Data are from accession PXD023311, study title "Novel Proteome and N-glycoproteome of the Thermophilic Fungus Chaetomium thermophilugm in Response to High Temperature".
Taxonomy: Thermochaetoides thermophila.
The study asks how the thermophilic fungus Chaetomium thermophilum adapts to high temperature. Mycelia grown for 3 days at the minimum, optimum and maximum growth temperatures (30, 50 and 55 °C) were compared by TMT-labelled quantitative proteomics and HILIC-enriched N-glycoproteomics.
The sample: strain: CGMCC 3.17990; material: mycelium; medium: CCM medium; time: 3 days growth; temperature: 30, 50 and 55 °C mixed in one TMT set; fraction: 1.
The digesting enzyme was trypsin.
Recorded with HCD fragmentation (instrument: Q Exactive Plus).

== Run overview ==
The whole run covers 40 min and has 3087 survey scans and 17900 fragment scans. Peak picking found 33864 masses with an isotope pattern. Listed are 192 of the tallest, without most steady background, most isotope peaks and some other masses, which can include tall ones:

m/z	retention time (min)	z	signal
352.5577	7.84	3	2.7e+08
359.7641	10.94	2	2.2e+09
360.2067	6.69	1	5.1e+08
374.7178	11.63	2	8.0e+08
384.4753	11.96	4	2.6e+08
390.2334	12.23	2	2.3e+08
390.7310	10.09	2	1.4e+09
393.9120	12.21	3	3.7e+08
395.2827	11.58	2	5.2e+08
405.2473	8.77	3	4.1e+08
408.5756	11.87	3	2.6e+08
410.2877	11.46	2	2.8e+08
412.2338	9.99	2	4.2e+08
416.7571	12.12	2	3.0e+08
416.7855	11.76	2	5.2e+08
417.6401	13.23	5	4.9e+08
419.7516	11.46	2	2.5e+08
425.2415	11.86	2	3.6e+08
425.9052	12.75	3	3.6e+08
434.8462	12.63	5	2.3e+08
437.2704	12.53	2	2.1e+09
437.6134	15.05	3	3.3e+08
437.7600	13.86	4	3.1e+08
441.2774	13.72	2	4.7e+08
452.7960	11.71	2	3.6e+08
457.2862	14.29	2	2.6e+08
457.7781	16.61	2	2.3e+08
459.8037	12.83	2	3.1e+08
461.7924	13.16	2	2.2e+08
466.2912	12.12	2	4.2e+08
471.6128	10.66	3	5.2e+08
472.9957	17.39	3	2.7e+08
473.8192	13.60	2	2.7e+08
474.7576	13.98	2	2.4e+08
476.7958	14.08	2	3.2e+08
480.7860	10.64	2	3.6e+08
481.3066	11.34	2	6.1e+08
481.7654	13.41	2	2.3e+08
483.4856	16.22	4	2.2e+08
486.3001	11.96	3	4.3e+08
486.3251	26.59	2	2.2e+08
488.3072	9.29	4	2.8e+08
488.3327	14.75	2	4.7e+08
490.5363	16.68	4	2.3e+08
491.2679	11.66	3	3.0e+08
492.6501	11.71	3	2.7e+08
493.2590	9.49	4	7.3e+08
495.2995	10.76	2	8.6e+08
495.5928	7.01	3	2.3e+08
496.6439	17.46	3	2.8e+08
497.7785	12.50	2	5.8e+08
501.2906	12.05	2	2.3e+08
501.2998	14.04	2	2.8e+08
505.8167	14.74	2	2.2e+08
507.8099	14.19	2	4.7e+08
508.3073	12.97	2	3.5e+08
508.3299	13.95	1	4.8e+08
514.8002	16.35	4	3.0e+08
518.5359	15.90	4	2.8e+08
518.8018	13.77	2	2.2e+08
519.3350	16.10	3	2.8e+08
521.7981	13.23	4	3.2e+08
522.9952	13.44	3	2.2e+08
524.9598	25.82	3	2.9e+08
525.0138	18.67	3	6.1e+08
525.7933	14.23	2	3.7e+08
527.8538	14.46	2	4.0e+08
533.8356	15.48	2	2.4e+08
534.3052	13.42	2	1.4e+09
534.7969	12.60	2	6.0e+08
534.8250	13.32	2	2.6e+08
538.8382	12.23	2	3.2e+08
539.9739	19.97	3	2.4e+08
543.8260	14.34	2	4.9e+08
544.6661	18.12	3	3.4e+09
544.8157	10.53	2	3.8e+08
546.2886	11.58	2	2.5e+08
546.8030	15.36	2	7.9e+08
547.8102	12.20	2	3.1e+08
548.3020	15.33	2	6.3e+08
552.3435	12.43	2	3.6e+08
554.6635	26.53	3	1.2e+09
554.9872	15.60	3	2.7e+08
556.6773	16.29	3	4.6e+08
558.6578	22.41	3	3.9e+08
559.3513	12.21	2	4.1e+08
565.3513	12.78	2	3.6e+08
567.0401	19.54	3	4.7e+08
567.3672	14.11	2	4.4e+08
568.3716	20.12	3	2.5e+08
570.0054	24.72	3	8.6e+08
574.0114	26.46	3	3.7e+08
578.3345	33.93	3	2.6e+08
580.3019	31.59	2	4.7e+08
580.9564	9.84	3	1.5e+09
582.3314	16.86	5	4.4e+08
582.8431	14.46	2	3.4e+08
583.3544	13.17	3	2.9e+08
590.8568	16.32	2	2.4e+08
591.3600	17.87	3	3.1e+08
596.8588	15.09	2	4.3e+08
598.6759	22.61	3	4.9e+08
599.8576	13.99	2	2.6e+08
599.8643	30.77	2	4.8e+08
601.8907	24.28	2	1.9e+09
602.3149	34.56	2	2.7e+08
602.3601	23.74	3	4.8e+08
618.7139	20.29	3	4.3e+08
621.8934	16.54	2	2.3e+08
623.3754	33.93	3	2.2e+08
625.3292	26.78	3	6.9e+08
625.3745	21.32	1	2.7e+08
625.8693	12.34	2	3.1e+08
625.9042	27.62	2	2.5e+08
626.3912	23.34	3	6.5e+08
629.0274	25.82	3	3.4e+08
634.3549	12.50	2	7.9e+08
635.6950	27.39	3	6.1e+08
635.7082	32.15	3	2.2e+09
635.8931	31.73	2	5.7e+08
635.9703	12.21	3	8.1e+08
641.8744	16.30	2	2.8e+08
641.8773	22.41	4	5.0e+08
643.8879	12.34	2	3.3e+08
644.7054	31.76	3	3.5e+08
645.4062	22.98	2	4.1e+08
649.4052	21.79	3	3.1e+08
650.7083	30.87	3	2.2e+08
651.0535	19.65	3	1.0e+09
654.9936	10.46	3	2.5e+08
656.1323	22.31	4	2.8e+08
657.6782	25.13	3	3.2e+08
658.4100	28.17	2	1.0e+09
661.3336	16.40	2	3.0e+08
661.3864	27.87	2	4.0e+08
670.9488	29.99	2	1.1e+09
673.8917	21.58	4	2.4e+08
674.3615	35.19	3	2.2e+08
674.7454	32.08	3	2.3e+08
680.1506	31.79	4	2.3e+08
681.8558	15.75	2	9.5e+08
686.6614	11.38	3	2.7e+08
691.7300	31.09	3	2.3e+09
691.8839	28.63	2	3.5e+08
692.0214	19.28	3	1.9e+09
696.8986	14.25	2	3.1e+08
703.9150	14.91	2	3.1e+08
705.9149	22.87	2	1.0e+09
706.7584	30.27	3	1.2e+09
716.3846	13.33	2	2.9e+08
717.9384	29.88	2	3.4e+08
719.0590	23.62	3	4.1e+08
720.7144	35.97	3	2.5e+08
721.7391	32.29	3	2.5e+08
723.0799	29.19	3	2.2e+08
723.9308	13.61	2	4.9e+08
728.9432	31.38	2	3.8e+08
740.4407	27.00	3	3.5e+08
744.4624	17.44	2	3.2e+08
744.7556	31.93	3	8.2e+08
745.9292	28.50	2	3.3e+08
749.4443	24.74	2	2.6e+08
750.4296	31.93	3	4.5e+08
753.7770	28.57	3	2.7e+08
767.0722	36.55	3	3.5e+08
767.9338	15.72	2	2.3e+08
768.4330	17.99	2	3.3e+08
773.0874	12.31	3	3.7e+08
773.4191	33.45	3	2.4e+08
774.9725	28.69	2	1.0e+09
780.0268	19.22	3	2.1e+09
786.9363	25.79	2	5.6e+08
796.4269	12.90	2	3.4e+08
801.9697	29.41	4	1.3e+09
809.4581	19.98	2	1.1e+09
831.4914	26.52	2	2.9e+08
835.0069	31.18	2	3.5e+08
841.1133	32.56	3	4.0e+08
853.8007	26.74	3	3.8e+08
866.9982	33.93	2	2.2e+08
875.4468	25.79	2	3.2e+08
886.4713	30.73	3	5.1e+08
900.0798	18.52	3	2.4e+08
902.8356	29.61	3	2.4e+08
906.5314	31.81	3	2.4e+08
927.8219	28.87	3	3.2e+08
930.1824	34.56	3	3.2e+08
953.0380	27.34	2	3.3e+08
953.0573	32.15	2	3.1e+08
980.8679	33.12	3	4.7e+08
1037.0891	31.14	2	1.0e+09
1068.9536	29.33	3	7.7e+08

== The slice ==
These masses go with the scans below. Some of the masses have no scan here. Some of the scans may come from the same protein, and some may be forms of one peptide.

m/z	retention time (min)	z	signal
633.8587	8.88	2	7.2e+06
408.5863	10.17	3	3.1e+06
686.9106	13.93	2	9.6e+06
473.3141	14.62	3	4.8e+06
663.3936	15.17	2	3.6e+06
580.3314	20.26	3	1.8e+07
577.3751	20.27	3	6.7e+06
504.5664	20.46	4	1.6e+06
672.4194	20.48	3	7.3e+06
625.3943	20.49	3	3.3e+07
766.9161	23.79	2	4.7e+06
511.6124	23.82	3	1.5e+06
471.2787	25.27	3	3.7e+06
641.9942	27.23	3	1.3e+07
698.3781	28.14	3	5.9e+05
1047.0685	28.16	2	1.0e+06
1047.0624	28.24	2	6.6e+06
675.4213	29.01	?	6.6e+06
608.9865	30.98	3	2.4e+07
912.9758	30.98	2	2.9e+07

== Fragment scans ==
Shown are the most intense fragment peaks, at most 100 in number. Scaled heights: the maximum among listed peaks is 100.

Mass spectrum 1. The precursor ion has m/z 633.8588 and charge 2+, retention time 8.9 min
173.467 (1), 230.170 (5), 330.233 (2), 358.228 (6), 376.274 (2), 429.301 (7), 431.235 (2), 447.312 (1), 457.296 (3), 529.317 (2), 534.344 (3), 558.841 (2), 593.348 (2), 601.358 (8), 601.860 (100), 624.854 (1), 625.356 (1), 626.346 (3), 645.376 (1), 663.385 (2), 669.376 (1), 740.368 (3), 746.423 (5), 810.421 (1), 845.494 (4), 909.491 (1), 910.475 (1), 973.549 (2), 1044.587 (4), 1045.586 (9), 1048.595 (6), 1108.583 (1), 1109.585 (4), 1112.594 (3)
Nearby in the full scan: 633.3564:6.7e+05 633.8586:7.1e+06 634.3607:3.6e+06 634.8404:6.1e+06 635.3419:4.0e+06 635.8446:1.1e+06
Assigned peaks:
376.274,y1
447.312,y2
534.344,y3
663.385,y4
810.421,y5
909.491,y6
358.228,b1
457.296,b2
645.376,y4-H2O
746.423,y5-CH4SO
845.494,y6-CH4SO
669.376,b4-CH4SO
330.233,a1
429.301,a2
601.860,p-CH4SO++
624.854,p-H2O++
230.170,intact tag
625.356,p-H2O++ M+1
Suggested sequence: (tmt)-QVM(ox)ESAK(tmt) (prob. 99%)
Protein: 2,3-bisphosphoglycerate-independent phosphoglycerate mutase (CTHT_0016420, G0S293, Chaetomium thermophilum)
Another precursor seems to contribute: (tmt)-EGIPPDQQR, charge 2, m/z 634.84; its peaks: y3 431.235, b3 529.317, y6 740.368, y8 910.475

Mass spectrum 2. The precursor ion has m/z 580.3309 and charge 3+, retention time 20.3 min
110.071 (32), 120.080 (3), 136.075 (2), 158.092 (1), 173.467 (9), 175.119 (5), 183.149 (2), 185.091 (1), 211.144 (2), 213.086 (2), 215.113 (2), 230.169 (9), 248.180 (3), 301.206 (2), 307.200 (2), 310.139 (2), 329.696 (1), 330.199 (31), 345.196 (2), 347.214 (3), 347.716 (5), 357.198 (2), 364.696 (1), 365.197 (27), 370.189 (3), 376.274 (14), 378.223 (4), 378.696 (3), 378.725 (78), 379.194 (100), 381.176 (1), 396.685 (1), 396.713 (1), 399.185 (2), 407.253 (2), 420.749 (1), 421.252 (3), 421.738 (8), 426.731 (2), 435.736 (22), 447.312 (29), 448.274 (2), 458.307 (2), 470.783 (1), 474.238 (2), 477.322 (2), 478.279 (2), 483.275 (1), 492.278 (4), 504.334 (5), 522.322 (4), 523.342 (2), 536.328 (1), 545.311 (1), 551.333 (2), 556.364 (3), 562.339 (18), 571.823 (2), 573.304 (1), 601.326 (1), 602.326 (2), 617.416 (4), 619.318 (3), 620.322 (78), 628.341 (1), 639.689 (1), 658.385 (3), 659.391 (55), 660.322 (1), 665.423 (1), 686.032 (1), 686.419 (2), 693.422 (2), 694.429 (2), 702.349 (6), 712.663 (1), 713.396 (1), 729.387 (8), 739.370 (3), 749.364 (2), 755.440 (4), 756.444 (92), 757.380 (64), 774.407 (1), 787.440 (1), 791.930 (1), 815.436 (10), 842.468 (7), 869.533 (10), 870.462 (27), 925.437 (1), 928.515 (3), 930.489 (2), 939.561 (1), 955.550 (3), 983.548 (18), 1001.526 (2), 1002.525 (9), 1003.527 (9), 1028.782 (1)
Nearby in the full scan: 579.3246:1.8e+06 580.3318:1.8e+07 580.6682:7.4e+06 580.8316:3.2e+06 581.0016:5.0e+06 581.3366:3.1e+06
Assigned peaks:
376.274,y1
447.312,y2
562.339,y3
659.391,y4
330.199,y4++
756.444,y5
378.725,y5++
869.533,y6
301.206,b1
448.274,b2
620.322,b4
757.380,b5
379.194,b5++
870.462,b6
435.736,b6++
983.548,b7
492.278,b7++
545.311,y3-NH3
551.333,y8-H2O++
739.370,b5-H2O
370.189,b5-H2O++
426.731,b6-H2O++
483.275,b7-H2O++
729.387,a5
842.468,a6
955.550,a7
183.149,internal-LP-CO
185.091,internal-PD-CO
211.144,internal-LP
213.086,internal-PD
310.139,internal-PPD
381.176,internal-PPDA
110.071,imm. H
120.080,imm. F
230.169,intact tag
Suggested sequence: (tmt)-AFGDHILPPDAK(tmt) (prob. 99%)
Protein: 37S ribosomal protein S35, mitochondrial (CTHT_0011390, G0S0V6, Chaetomium thermophilum)

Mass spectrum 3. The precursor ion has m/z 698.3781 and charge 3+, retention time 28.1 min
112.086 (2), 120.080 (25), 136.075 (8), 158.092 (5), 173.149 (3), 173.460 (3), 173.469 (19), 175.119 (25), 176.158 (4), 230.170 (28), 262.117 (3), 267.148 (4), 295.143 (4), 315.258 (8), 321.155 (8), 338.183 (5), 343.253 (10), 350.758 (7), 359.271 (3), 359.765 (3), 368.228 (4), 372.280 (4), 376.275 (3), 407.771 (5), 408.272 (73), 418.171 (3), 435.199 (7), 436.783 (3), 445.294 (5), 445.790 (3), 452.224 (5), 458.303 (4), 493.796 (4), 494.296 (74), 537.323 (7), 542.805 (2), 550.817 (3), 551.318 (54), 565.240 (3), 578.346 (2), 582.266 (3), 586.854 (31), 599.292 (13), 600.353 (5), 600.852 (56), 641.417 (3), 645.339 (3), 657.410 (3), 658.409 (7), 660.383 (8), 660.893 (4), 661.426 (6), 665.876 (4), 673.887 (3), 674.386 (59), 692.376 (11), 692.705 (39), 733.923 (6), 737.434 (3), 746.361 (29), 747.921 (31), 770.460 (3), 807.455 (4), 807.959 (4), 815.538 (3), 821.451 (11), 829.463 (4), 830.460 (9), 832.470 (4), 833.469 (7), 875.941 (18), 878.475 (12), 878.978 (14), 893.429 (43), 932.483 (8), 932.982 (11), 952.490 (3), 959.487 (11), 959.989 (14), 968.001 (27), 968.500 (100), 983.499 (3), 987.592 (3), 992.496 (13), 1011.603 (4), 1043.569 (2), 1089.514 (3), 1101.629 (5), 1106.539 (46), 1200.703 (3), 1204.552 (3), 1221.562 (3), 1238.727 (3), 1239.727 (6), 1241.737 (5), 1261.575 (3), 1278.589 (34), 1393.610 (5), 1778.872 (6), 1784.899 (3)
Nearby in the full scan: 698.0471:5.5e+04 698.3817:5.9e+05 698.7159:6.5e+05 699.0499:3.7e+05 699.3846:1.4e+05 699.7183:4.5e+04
Assigned peaks:
175.119,y1
338.183,y2
452.224,y3
599.292,y4
746.361,y5
893.429,y6
992.496,y7
1106.539,y8
1221.562,y9
1278.589,y10
1393.610,y11
875.941,y12++
343.253,b1
350.758,b2++
815.538,b3
408.272,b3++
436.783,b4++
987.592,b5
494.296,b5++
1101.629,b6
551.318,b6++
1200.703,b7
600.852,b7++
674.386,b8++
747.921,b9++
821.451,b10++
878.475,b11++
158.092,y1-NH3
321.155,y2-NH3
435.199,y3-NH3
582.266,y4-NH3
1089.514,y8-NH3
542.805,b6-NH3++
665.876,b8-NH3++
315.258,a1
692.376,p-H2O+++
692.705,p-NH3+++
262.117,internal-FN
267.148,internal-FF-CO
295.143,internal-FF
645.339,internal-K(tmt)DGD
112.086,imm. R-NH3
120.080,imm. F
136.075,imm. Y
230.170,intact tag
878.978,b11++ M+1
Suggested sequence: (tmt)-IK(tmt)DGDNVFFFNYR (prob. 99%)
Protein: 2,3-bisphosphoglycerate-independent phosphoglycerate mutase (CTHT_0016420, G0S293, Chaetomium thermophilum)

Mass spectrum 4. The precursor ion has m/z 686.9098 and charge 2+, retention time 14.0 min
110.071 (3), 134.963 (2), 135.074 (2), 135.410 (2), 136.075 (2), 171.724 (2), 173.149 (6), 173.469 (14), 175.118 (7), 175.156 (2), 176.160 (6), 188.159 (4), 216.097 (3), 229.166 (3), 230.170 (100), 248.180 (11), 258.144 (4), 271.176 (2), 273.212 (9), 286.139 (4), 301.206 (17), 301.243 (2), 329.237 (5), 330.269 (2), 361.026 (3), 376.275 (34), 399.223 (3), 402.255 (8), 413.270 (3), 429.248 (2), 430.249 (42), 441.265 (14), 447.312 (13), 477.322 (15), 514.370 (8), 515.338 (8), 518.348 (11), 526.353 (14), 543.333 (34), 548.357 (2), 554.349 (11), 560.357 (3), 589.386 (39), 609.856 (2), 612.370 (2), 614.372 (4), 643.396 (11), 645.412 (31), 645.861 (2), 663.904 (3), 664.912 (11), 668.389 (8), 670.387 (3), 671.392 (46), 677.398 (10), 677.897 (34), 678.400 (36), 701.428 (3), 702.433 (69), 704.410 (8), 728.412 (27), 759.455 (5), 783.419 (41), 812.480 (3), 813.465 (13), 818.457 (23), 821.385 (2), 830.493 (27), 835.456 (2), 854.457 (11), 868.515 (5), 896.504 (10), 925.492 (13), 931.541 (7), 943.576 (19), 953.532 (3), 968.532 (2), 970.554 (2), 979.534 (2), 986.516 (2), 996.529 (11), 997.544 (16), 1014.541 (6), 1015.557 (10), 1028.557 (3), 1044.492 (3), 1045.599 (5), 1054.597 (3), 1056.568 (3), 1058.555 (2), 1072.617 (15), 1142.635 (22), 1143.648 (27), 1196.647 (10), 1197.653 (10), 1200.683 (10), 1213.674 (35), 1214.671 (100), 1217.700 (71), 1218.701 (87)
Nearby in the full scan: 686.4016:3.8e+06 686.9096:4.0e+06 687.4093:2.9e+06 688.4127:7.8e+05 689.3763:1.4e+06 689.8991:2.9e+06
Assigned peaks:
376.275,y1
477.322,y2
548.357,y3
645.412,y4
702.433,y5
830.493,y6
943.576,y7
1072.617,y8
301.206,b1
430.249,b2
543.333,b3
671.392,b4
728.412,b5
896.504,b7
997.544,b8
812.480,y6-H2O
813.465,y6-NH3
979.534,b8-H2O
273.212,a1
402.255,a2
515.338,a3
643.396,a4
678.400,p-NH3++
230.170,intact tag
Suggested sequence: (tmt)-AELQGPATK(tmt) (prob. 99%)
Protein: Kelch repeat-containing protein (CTHT_0037860, G0S878, Chaetomium thermophilum)

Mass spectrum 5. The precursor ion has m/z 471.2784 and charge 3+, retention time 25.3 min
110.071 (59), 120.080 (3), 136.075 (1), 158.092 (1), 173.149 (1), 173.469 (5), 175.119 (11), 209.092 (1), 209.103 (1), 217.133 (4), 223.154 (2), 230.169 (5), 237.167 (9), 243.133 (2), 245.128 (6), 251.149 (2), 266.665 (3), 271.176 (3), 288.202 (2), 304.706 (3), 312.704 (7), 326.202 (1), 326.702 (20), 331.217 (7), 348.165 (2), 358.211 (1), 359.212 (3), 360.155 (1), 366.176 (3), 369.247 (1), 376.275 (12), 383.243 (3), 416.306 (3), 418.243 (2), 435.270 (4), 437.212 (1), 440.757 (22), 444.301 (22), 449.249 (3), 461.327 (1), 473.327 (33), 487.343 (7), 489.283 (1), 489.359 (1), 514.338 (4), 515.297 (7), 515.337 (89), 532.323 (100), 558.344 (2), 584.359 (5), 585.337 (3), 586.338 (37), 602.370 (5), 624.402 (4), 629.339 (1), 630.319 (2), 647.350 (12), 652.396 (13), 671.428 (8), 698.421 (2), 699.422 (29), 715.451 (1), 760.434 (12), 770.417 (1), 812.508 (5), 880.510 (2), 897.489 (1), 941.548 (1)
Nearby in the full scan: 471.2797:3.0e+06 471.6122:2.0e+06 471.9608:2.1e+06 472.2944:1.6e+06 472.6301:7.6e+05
Assigned peaks:
175.119,y1
288.202,y2
435.270,y3
532.323,y4
266.665,y4++
647.350,y5
760.434,y6
897.489,y7
449.249,y7++
331.217,b1
444.301,b2
515.337,b3
652.396,b4
326.702,b4++
383.243,b5++
880.510,b6
440.757,b6++
489.283,b7++
158.092,y1-NH3
271.176,y2-NH3
418.243,y3-NH3
515.297,y4-NH3
629.339,y5-H2O
630.319,y5-NH3
416.306,a2
487.343,a3
624.402,a4
209.103,internal-AH
217.133,internal-PF-CO
223.154,internal-HL-CO
245.128,internal-PF
251.149,internal-HL
358.211,internal-PFI
360.155,internal-DPF
366.176,internal-HLD
437.212,internal-AHLD
110.071,imm. H
120.080,imm. F
230.169,intact tag
Suggested sequence: (tmt)-TLAHLDPFIR (prob. 99%)
Protein: superoxide dismutase (CTHT_0067400, G0SGS6, Chaetomium thermophilum)

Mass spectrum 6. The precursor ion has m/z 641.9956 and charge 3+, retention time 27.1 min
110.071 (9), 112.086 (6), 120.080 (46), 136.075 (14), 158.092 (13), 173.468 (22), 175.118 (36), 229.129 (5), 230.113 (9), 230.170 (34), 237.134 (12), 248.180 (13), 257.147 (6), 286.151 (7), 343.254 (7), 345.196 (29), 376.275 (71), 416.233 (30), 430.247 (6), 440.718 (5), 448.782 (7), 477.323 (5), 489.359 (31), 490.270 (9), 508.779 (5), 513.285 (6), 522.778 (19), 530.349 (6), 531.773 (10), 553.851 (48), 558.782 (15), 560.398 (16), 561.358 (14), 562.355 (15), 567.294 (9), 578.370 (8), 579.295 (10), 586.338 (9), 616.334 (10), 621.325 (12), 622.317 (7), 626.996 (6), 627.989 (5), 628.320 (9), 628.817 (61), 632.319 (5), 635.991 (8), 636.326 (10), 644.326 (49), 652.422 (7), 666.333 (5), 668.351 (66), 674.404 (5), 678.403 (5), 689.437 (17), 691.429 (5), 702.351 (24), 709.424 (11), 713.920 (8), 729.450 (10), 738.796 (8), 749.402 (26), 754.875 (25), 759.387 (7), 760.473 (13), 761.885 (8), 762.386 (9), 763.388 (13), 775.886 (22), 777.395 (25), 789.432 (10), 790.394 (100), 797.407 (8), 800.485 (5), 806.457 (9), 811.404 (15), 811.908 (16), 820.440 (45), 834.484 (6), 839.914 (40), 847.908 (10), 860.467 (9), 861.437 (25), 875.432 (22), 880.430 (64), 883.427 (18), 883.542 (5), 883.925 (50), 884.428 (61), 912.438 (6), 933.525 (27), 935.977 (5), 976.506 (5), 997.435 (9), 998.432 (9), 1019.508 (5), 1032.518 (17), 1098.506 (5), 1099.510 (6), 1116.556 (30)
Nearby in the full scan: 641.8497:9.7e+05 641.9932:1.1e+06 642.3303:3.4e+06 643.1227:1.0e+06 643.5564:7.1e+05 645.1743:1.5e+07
Assigned peaks:
175.118,y1
668.351,y6
880.430,y8
440.718,y8++
567.294,y10++
754.875,y13++
790.394,y14++
345.196,b1
416.233,b2
513.285,b3
644.326,b4
522.778,b7++
628.817,b9++
702.351,b10++
775.886,b11++
811.404,b12++
839.914,b13++
875.432,b14++
158.092,y1-NH3
229.129,y2-NH3
286.151,y3-NH3
1019.508,y9-NH3
1116.556,y10-NH3
558.782,y10-NH3++
632.319,y11-NH3++
616.334,a4
635.991,p-H2O+++
112.086,imm. R-NH3
120.080,imm. F
230.170,intact tag
636.326,p-H2O+++ M+1
811.908,b12++ M+1
Suggested sequence: (tmt)-DAPMFPRPDFFAGAR (prob. 99%)
Protein: Acetoacetate-CoA ligase-like protein (CTHT_0026510, G0S6K2, Chaetomium thermophilum)

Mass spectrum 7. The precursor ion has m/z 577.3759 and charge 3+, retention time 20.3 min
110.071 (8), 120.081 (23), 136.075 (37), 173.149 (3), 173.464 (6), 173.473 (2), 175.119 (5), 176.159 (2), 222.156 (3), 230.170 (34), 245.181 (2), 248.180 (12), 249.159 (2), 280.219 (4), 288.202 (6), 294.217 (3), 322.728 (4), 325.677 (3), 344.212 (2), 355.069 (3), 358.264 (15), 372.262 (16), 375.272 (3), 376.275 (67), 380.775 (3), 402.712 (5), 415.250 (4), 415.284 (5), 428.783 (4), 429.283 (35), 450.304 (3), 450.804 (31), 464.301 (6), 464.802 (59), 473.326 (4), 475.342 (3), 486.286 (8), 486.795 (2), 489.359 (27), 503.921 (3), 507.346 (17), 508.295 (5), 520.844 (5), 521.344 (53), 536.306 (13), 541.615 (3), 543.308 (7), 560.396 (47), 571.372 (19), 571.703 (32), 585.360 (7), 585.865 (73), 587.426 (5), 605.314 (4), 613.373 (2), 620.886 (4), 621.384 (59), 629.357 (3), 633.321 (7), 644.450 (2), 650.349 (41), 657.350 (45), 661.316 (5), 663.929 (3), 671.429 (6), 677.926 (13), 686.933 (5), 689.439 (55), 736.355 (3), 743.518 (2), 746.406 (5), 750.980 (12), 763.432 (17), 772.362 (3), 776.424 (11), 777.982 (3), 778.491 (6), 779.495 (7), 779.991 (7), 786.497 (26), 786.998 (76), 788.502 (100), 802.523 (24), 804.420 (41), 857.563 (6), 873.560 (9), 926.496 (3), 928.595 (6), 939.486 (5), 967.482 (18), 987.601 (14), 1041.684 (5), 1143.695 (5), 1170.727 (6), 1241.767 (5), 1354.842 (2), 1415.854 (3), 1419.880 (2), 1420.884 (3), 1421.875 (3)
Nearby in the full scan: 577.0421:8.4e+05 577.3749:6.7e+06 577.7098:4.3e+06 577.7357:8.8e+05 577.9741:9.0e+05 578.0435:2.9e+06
Assigned peaks:
376.275,y1
489.359,y2
245.181,y2++
560.396,y3
689.439,y4
802.523,y5
873.560,y6
987.601,y7
1143.695,y9
587.426,b1
294.217,b1++
644.450,b2
322.728,b2++
743.518,b3
372.262,b3++
857.563,b4
429.283,b4++
928.595,b5
464.802,b5++
1041.684,b6
521.344,b6++
1170.727,b7
585.865,b7++
1241.767,b8
621.384,b8++
1354.842,b9
677.926,b9++
358.264,y1-H2O
671.429,y4-H2O
571.372,p-H2O+++
571.703,p-NH3+++
230.170,intact tag
Suggested sequence: (tmt)-K(tmt)GVNALEAIK(tmt) (prob. 99%)
Protein: U3 snoRNP protein (CTHT_0020090, G0S387, Chaetomium thermophilum)
Another precursor seems to contribute: (tmt)-NAAGNFYINC(cam)K(tmt), charge 3, m/z 577.31; its peaks: b2 415.250, b3 486.286, y2 536.306, b4 543.308, y3 650.349, b5 657.350, y4 763.432, b6 804.420, y5 926.496, b7 967.482

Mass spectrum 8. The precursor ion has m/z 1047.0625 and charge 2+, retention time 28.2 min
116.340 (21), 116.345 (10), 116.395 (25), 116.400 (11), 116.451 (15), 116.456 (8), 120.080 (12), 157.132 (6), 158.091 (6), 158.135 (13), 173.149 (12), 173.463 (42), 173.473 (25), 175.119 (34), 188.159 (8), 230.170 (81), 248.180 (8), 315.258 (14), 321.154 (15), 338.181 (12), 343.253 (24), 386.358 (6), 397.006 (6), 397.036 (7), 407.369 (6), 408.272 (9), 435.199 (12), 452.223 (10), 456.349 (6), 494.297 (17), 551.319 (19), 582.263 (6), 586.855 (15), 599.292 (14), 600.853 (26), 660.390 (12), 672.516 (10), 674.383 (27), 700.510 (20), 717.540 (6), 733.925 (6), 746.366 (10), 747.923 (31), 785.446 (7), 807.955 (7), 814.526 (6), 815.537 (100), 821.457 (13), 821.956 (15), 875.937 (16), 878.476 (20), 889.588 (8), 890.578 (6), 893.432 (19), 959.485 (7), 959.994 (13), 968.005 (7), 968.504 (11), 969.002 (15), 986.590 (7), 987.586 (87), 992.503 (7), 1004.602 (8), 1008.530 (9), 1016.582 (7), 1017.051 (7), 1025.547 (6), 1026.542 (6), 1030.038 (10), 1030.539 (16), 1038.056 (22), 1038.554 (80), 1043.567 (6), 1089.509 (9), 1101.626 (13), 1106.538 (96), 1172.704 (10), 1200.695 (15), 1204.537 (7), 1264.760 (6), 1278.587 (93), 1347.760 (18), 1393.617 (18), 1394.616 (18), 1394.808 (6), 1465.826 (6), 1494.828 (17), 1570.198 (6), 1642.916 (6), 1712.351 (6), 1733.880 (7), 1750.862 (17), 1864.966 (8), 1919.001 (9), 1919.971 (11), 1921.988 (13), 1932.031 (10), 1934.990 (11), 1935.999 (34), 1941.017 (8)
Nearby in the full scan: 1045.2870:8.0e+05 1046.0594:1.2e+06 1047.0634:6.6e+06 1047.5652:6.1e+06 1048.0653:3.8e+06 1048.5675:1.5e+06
Same neutral mass as scan 3, at another charge and at about the same time. The peaks in common include scan 3's y4, y5, y6, y7, y8, y10, y11 and y12++.
Assigned peaks:
175.119,y1
338.181,y2
452.223,y3
599.292,y4
746.366,y5
893.432,y6
992.503,y7
1106.538,y8
1278.587,y10
1393.617,y11
1750.862,y12
875.937,y12++
343.253,b1
700.510,b2
815.537,b3
987.586,b5
1101.626,b6
551.319,b6++
1200.695,b7
600.853,b7++
1347.760,b8
674.383,b8++
1494.828,b9
747.923,b9++
821.457,b10++
878.476,b11++
1919.001,b12
959.994,b12++
158.091,y1-NH3
321.154,y2-NH3
435.199,y3-NH3
582.263,y4-NH3
1089.509,y8-NH3
1204.537,y9-NH3
315.258,a1
672.516,a2
1172.704,a7
1038.056,p-H2O++
1038.554,p-NH3++
120.080,imm. F
230.170,intact tag
821.956,b10++ M+1
1394.616,y11 M+1
Suggested sequence: (tmt)-IK(tmt)DGDNVFFFNYR (prob. 99%)
Protein: 2,3-bisphosphoglycerate-independent phosphoglycerate mutase (CTHT_0016420, G0S293, Chaetomium thermophilum)

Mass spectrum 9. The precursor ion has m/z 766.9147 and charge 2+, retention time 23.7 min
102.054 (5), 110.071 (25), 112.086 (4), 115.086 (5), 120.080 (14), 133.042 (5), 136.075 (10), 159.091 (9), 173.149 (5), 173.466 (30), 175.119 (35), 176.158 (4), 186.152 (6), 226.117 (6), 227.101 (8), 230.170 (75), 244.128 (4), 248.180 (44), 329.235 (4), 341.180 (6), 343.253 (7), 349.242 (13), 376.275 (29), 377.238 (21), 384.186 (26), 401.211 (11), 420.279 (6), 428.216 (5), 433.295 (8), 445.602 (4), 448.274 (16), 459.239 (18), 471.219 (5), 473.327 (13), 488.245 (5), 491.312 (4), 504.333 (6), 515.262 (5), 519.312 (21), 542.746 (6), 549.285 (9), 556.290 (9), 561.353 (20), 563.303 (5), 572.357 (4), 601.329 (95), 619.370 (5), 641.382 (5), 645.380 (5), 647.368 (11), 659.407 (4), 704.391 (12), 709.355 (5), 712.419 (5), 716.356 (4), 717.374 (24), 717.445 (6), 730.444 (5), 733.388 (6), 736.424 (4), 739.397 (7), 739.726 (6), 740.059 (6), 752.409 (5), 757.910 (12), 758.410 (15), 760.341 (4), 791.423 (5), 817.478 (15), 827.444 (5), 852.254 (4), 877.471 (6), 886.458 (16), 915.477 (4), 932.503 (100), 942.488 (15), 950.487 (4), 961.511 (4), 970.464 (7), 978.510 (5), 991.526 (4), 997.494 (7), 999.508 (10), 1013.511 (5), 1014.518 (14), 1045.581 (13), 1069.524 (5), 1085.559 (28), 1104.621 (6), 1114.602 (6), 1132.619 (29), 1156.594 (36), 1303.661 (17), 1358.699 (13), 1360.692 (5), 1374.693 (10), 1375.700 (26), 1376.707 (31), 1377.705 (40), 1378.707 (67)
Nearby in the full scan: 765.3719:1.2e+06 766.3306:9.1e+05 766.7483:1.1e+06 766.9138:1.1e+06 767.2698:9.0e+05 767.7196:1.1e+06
Assigned peaks:
175.119,y1
401.211,y3
488.245,y4
601.329,y5
716.356,y6
886.458,y8
1014.518,y9
1085.559,y10
1156.594,y11
377.238,b1
448.274,b2
519.312,b3
647.368,b4
704.391,b5
817.478,b6
932.503,b7
1045.581,b8
1132.619,b9
384.186,y3-NH3
471.219,y4-NH3
997.494,y9-NH3
915.477,b7-NH3
1114.602,b9-H2O
349.242,a1
420.279,a2
491.312,a3
1104.621,a9
757.910,p-H2O++
227.101,internal-PE
102.054,imm. E
112.086,imm. R-NH3
120.080,imm. F
230.170,intact tag
758.410,p-H2O++ M+1
Suggested sequence: (tmt)-FAAQGLDLSPER (prob. 99%)
Protein: Uncharacterized protein (CTHT_0034310, G0S662, Chaetomium thermophilum)

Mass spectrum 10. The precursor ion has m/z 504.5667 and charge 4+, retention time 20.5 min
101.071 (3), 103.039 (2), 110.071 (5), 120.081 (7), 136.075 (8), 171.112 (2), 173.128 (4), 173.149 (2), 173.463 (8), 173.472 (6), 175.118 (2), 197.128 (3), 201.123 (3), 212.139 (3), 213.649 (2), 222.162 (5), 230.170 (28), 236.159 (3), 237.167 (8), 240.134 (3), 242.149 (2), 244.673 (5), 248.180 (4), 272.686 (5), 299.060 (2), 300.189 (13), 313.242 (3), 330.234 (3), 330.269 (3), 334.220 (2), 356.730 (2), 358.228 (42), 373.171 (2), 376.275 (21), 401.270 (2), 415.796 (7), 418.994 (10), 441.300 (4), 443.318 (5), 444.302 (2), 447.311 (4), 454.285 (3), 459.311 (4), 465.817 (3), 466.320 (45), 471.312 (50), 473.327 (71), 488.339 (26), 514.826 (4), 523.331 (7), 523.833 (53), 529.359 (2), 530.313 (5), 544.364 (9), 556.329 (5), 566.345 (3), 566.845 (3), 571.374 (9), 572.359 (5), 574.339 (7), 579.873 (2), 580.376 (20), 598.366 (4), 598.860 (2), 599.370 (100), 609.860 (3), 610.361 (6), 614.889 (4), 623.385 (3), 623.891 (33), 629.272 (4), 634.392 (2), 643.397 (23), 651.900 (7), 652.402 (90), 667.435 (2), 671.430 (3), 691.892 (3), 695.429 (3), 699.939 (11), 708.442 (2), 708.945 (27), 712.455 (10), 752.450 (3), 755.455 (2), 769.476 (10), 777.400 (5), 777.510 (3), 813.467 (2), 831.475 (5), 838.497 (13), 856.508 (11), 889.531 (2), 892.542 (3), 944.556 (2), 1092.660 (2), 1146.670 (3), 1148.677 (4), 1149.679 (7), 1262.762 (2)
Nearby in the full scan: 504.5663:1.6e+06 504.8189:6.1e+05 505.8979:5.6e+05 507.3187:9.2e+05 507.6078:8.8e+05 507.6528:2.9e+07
Assigned peaks:
376.275,y1
473.327,y2
237.167,y2++
415.796,y3++
466.320,y4++
523.833,y5++
580.376,y6++
623.891,y7++
652.402,y8++
708.945,y9++
358.228,b1
471.312,b2
599.370,b3
712.455,b4
769.476,b5
856.508,b6
514.826,y5-H2O++
614.889,y7-H2O++
643.397,y8-H2O++
699.939,y9-H2O++
454.285,b2-NH3
695.429,b4-NH3
752.450,b5-NH3
838.497,b6-H2O
330.234,a1
443.318,a2
571.374,a3
171.112,internal-IG
173.128,internal-SL-CO
201.123,internal-SL
242.149,internal-LQ
373.171,internal-GSLD
441.300,internal-TK(tmt)-H2O
459.311,internal-TK(tmt)
556.329,internal-DTK(tmt)-H2O
574.339,internal-DTK(tmt)
101.071,imm. Q
230.170,intact tag
Suggested sequence: (tmt)-QLQIGSLDTK(tmt)PK(tmt) (prob. 99%)
Protein: Acyl-CoA dehydrogenase-like protein (CTHT_0016640, G0S2B4, Chaetomium thermophilum)

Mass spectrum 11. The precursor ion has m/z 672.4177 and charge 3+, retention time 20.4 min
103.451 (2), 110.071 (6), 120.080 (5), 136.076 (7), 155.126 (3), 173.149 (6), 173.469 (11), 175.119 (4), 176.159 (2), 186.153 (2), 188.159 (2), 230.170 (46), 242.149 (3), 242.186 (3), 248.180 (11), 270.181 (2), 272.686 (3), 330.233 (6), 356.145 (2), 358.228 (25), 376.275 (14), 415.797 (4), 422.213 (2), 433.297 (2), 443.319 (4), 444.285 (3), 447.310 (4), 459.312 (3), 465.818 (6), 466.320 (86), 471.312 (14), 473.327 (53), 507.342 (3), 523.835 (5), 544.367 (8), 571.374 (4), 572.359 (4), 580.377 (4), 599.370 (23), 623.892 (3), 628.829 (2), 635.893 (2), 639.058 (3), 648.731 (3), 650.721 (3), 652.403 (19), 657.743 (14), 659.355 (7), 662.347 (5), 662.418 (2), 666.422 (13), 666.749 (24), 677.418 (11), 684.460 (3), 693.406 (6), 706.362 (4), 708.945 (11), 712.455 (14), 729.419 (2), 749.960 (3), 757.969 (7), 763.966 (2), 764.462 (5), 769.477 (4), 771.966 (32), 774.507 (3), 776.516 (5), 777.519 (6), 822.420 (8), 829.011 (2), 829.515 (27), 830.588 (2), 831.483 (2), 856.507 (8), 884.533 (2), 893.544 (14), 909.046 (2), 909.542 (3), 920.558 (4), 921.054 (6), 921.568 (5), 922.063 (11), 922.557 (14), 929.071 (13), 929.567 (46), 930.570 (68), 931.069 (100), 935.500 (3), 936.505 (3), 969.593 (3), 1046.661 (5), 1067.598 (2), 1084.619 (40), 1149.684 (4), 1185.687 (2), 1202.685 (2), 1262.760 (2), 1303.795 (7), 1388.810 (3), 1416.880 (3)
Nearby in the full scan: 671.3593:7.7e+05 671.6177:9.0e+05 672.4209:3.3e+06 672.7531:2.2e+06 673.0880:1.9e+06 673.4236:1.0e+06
The same neutral mass as scan 10, in a different charge state and at about the same time. The peaks in common include scan 10's y2, y3++, y4++, y5++, y6++, y7++, y8++ and y9++.
Assigned peaks:
376.275,y1
473.327,y2
830.588,y3
415.797,y3++
466.320,y4++
1046.661,y5
523.835,y5++
580.377,y6++
623.892,y7++
1303.795,y8
652.403,y8++
1416.880,y9
708.945,y9++
829.515,y11++
358.228,b1
471.312,b2
599.370,b3
712.455,b4
769.477,b5
856.507,b6
969.593,b7
1084.619,b8
771.966,b10++
763.966,y10-H2O++
764.462,y10-NH3++
1067.598,b8-NH3
330.233,a1
443.319,a2
571.374,a3
684.460,a4
666.422,p-H2O+++
666.749,p-NH3+++
242.149,internal-LQ
459.312,internal-TK(tmt)
230.170,intact tag
Suggested sequence: (tmt)-QLQIGSLDTK(tmt)PK(tmt) (prob. 99%)
Protein: Acyl-CoA dehydrogenase-like protein (CTHT_0016640, G0S2B4, Chaetomium thermophilum)

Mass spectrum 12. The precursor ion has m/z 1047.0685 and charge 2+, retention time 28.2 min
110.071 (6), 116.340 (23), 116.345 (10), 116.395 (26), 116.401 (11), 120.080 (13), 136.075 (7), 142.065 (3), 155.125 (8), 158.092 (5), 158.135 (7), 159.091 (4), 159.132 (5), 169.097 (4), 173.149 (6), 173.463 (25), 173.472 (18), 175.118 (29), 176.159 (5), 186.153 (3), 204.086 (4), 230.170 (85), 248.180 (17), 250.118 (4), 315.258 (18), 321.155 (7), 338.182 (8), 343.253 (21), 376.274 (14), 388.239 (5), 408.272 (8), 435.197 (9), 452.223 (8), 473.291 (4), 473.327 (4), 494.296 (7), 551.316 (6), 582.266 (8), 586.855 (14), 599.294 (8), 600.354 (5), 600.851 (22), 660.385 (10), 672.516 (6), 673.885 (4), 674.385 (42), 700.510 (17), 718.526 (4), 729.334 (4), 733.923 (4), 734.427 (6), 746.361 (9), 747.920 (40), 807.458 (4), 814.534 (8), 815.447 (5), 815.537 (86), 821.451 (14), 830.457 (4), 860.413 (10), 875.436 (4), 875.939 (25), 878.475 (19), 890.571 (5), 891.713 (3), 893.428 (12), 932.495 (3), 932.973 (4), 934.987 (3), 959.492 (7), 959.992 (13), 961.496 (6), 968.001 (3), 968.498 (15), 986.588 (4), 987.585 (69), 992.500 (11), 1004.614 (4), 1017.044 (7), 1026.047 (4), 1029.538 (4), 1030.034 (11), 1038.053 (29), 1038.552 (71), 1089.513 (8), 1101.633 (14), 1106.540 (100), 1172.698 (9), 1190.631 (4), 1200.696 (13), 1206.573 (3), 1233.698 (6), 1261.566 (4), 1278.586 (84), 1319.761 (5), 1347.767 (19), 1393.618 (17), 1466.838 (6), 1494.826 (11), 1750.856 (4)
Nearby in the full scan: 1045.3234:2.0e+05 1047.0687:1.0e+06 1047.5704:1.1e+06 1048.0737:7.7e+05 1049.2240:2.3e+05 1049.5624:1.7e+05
Same neutral mass as scan 3, at another charge and at about the same time. The peaks in common include that scan's y4, y5, y6, y7, y8, y10, y11 and y12++.
Assigned peaks:
175.118,y1
338.182,y2
452.223,y3
599.294,y4
746.361,y5
893.428,y6
992.500,y7
1106.540,y8
1278.586,y10
1393.618,y11
1750.856,y12
875.939,y12++
343.253,b1
700.510,b2
815.537,b3
987.585,b5
1101.633,b6
551.316,b6++
1200.696,b7
600.851,b7++
1347.767,b8
674.385,b8++
1494.826,b9
747.920,b9++
821.451,b10++
878.475,b11++
158.092,y1-NH3
321.155,y2-NH3
435.197,y3-NH3
582.266,y4-NH3
729.334,y5-NH3
1089.513,y8-NH3
1261.566,y10-NH3
315.258,a1
672.516,a2
1172.698,a7
1319.761,a8
1466.838,a9
1038.053,p-H2O++
1038.552,p-NH3++
473.291,internal-K(tmt)D
120.080,imm. F
136.075,imm. Y
230.170,intact tag
Suggested sequence: (tmt)-IK(tmt)DGDNVFFFNYR (prob. 90%)
Protein: 2,3-bisphosphoglycerate-independent phosphoglycerate mutase (CTHT_0016420, G0S293, Chaetomium thermophilum)

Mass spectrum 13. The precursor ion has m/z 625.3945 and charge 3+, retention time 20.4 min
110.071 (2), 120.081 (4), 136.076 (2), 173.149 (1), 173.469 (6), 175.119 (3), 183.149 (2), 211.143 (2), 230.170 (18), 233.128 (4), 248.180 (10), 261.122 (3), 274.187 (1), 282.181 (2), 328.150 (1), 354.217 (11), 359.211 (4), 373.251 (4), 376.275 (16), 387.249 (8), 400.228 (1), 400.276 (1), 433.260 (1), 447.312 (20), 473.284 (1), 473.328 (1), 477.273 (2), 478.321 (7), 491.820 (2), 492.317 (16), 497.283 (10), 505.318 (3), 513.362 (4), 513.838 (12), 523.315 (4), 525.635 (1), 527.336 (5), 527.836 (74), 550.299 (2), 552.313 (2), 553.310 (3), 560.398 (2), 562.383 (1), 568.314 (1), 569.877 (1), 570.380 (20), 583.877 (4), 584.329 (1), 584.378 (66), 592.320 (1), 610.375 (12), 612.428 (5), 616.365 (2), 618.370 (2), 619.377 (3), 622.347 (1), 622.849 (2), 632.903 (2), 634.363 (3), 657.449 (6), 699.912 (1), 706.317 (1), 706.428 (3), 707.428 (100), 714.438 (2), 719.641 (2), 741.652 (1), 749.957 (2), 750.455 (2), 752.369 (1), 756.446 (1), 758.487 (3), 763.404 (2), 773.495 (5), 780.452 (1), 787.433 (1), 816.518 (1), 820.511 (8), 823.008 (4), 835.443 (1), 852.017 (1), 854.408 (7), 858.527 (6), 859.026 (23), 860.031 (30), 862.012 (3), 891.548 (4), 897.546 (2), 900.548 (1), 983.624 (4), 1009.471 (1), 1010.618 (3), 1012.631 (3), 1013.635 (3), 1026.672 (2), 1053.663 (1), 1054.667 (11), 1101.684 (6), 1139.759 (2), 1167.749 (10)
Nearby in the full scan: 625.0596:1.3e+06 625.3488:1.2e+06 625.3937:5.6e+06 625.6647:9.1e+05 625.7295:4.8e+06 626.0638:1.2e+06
Assigned peaks:
376.275,y1
447.312,y2
610.375,y3
707.428,y4
354.217,y4++
820.511,y5
891.548,y6
1101.684,y8
758.487,y10++
359.211,b1
773.495,b3
387.249,b3++
983.624,b5
492.317,b5++
1054.667,b6
527.836,b6++
1167.749,b7
584.378,b7++
632.903,b8++
714.438,b9++
749.957,b10++
1026.672,a6
1139.759,a7
183.149,internal-PL-CO
211.143,internal-PL
233.128,internal-PY-CO
261.122,internal-PY
282.181,internal-PLA
136.076,imm. Y
230.170,intact tag
750.455,b10++ M+1
Suggested sequence: (tmt)-EGK(tmt)PLAIPYAK(tmt) (prob. 99%)
Protein: 37S ribosomal protein S35, mitochondrial (CTHT_0011390, G0S0V6, Chaetomium thermophilum)

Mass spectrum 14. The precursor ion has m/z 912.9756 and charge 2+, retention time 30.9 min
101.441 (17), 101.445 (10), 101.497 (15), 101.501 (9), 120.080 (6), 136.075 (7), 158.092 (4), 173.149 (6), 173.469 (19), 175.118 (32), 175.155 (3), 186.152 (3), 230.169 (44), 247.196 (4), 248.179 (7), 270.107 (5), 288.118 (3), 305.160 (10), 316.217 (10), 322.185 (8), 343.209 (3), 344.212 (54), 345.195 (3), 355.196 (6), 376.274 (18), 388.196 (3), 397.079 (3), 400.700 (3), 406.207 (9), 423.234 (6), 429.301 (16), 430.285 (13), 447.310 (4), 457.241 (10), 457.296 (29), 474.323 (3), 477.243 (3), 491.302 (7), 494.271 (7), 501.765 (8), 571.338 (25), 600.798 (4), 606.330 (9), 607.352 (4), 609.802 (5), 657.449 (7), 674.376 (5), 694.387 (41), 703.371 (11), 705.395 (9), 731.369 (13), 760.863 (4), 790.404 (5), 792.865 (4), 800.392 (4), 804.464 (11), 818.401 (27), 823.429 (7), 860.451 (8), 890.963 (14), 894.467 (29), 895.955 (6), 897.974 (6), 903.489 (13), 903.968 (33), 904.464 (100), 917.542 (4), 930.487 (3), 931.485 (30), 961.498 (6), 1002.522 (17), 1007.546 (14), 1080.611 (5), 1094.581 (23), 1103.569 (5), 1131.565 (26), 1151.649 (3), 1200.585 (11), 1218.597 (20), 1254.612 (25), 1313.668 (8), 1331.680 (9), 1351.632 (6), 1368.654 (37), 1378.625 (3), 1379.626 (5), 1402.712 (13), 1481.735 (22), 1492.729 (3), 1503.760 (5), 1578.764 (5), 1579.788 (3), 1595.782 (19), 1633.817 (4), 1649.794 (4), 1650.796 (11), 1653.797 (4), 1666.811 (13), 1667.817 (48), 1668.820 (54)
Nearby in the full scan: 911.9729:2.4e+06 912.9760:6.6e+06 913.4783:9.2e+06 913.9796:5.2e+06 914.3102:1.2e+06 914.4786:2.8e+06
Assigned peaks:
175.118,y1
322.185,y2
423.234,y3
494.271,y4
607.352,y5
694.387,y6
823.429,y7
894.467,y8
1007.546,y9
1094.581,y10
1254.612,y11
1368.654,y12
1481.735,y13
344.212,b1
457.296,b2
571.338,b3
731.369,b4
818.401,b5
931.485,b6
1002.522,b7
1131.565,b8
1218.597,b9
1331.680,b10
1402.712,b11
1503.760,b12
158.092,y1-NH3
305.160,y2-NH3
406.207,y3-NH3
477.243,y4-NH3
1351.632,y12-NH3
800.392,b5-H2O
1200.585,b9-H2O
1313.668,b10-H2O
1633.817,b13-NH3
316.217,a1
429.301,a2
703.371,a4
790.404,a5
903.489,a6
1103.569,a8
903.968,p-H2O++
904.464,p-NH3++
270.107,internal-AES-H2O
288.118,internal-AES
120.080,imm. F
230.169,intact tag
Suggested sequence: (tmt)-NLNC(cam)SIAESLATFR (prob. 99%)
Protein: hydroxymethylglutaryl-CoA lyase (CTHT_0015700, G0S221, Chaetomium thermophilum)

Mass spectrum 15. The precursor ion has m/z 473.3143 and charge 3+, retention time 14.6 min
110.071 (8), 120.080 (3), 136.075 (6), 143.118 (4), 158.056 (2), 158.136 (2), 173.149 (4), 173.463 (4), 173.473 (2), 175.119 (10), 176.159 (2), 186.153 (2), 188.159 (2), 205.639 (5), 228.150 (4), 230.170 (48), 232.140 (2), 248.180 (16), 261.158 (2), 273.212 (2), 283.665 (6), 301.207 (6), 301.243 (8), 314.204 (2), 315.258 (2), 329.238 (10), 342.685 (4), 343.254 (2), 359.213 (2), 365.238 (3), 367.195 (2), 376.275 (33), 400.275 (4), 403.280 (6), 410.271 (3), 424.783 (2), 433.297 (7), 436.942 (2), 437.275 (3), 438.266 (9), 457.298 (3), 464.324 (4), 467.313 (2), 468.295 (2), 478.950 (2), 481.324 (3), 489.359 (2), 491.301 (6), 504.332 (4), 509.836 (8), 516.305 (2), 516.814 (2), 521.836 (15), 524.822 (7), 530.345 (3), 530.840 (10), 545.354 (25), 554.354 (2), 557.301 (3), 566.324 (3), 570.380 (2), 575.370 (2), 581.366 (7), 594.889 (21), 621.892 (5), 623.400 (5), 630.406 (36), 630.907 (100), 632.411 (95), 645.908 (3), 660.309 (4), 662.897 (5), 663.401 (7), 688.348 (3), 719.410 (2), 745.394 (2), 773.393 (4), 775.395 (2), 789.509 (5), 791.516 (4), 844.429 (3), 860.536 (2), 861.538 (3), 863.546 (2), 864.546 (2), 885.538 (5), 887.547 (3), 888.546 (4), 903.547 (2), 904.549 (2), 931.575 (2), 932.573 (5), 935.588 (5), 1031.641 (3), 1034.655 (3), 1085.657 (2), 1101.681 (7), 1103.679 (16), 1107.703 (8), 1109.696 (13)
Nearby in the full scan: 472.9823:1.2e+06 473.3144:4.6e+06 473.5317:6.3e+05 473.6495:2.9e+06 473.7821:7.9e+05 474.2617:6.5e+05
Assigned peaks:
376.275,y1
491.301,y2
424.783,y3++
481.324,y4++
509.836,y5++
545.354,y6++
329.238,b1
400.275,b2
457.298,b3
570.380,b4
464.324,b5++
521.836,b6++
301.243,a1
467.313,p-H2O+++
230.170,intact tag
Suggested sequence: (tmt)-VAGLK(tmt)DK(tmt) (prob. 99%)
Protein: Prefoldin subunit 3 (CTHT_0016360, G0S287, Chaetomium thermophilum)

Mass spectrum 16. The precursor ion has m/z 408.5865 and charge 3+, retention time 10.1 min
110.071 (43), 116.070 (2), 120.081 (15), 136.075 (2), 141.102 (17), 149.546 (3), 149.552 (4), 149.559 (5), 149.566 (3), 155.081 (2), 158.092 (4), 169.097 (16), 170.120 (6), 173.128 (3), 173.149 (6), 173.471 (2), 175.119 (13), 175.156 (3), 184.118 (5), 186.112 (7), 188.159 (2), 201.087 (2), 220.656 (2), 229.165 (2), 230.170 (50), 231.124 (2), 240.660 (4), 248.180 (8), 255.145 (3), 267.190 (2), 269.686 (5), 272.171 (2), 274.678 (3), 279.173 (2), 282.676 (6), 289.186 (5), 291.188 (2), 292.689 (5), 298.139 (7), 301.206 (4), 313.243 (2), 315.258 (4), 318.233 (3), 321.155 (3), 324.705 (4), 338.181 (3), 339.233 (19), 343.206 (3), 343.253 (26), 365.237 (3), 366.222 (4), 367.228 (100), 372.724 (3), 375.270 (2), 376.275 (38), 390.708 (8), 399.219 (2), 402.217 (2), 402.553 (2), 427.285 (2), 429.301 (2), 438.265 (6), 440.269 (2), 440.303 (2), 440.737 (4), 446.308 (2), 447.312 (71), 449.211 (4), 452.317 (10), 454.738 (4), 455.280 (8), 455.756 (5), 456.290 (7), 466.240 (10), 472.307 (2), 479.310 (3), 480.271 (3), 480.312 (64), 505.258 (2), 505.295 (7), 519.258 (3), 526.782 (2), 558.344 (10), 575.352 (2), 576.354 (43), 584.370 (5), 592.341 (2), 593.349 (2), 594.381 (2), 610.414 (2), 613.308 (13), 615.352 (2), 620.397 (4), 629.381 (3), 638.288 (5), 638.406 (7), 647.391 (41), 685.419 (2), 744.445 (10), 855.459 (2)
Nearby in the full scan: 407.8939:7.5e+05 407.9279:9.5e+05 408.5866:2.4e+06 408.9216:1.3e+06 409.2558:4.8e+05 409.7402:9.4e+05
Assigned peaks:
376.275,y1
447.312,y2
576.354,y3
647.391,y4
744.445,y5
372.724,y5++
367.228,b1
184.118,b1++
480.312,b2
240.660,b2++
289.186,b3++
324.705,b4++
429.301,y2-H2O
558.344,y3-H2O
629.381,y4-H2O
339.233,a1
452.317,a2
141.102,internal-PA-CO
169.097,internal-PA
201.087,internal-AE
298.139,internal-PAE
110.071,imm. H
230.170,intact tag
Suggested sequence: (tmt)-HIPAEAK(tmt) (prob. 98%)
Protein: 60S ribosomal protein l7-like protein (CTHT_0071220, G0SFL0, Chaetomium thermophilum)

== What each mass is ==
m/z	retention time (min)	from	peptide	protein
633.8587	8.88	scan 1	(tmt)-QVM(ox)ESAK(tmt)	2,3-bisphosphoglycerate-independent phosphoglycerate mutase (G0S293)
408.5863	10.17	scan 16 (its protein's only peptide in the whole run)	(tmt)-HIPAEAK(tmt)	60S ribosomal protein l7-like protein (G0SFL0) (rests on one peptide)
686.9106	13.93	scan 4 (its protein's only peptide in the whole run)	(tmt)-AELQGPATK(tmt)	Kelch repeat-containing protein (G0S878) (rests on one peptide)
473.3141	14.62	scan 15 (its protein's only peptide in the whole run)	(tmt)-VAGLK(tmt)DK(tmt)	Prefoldin subunit 3 (G0S287) (rests on one peptide)
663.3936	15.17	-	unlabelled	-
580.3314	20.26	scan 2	(tmt)-AFGDHILPPDAK(tmt)	37S ribosomal protein S35, mitochondrial (G0S0V6)
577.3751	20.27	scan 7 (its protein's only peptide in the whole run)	(tmt)-K(tmt)GVNALEAIK(tmt)	U3 snoRNP protein (G0S387) (rests on one peptide)
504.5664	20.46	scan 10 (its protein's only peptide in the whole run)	(tmt)-QLQIGSLDTK(tmt)PK(tmt)	Acyl-CoA dehydrogenase-like protein (G0S2B4) (rests on one peptide)
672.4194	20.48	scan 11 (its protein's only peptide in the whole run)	(tmt)-QLQIGSLDTK(tmt)PK(tmt)	Acyl-CoA dehydrogenase-like protein (G0S2B4) (rests on one peptide)
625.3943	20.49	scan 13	(tmt)-EGK(tmt)PLAIPYAK(tmt)	37S ribosomal protein S35, mitochondrial (G0S0V6)
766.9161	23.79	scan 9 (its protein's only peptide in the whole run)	(tmt)-FAAQGLDLSPER	Uncharacterized protein (G0S662) (rests on one peptide)
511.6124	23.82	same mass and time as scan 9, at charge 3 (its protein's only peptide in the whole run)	(tmt)-FAAQGLDLSPER	Uncharacterized protein (G0S662) (rests on one peptide)
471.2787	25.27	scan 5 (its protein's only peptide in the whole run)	(tmt)-TLAHLDPFIR	superoxide dismutase (G0SGS6) (rests on one peptide)
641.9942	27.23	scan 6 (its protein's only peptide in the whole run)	(tmt)-DAPMFPRPDFFAGAR	Acetoacetate-CoA ligase-like protein (G0S6K2) (rests on one peptide)
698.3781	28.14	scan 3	(tmt)-IK(tmt)DGDNVFFFNYR	2,3-bisphosphoglycerate-independent phosphoglycerate mutase (G0S293)
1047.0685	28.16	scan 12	(tmt)-IK(tmt)DGDNVFFFNYR	2,3-bisphosphoglycerate-independent phosphoglycerate mutase (G0S293)
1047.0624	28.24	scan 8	(tmt)-IK(tmt)DGDNVFFFNYR	2,3-bisphosphoglycerate-independent phosphoglycerate mutase (G0S293)
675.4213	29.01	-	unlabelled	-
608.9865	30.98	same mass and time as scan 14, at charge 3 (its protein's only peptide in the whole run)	(tmt)-NLNC(cam)SIAESLATFR	hydroxymethylglutaryl-CoA lyase (G0S221) (rests on one peptide)
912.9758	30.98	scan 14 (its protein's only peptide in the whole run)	(tmt)-NLNC(cam)SIAESLATFR	hydroxymethylglutaryl-CoA lyase (G0S221) (rests on one peptide)

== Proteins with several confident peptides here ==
- Scans 1, 3, 8 and 12: 2 peptides of 2,3-bisphosphoglycerate-independent phosphoglycerate mutase (CTHT_0016420, G0S293, Chaetomium thermophilum). These scans cover residues 104-110 and 250-262 of its 519 residues.
- Scans 2 and 13: 2 peptides of 37S ribosomal protein S35, mitochondrial (CTHT_0011390, G0S0V6, Chaetomium thermophilum). These scans cover residues 182-192 and 244-255 of its 360 residues.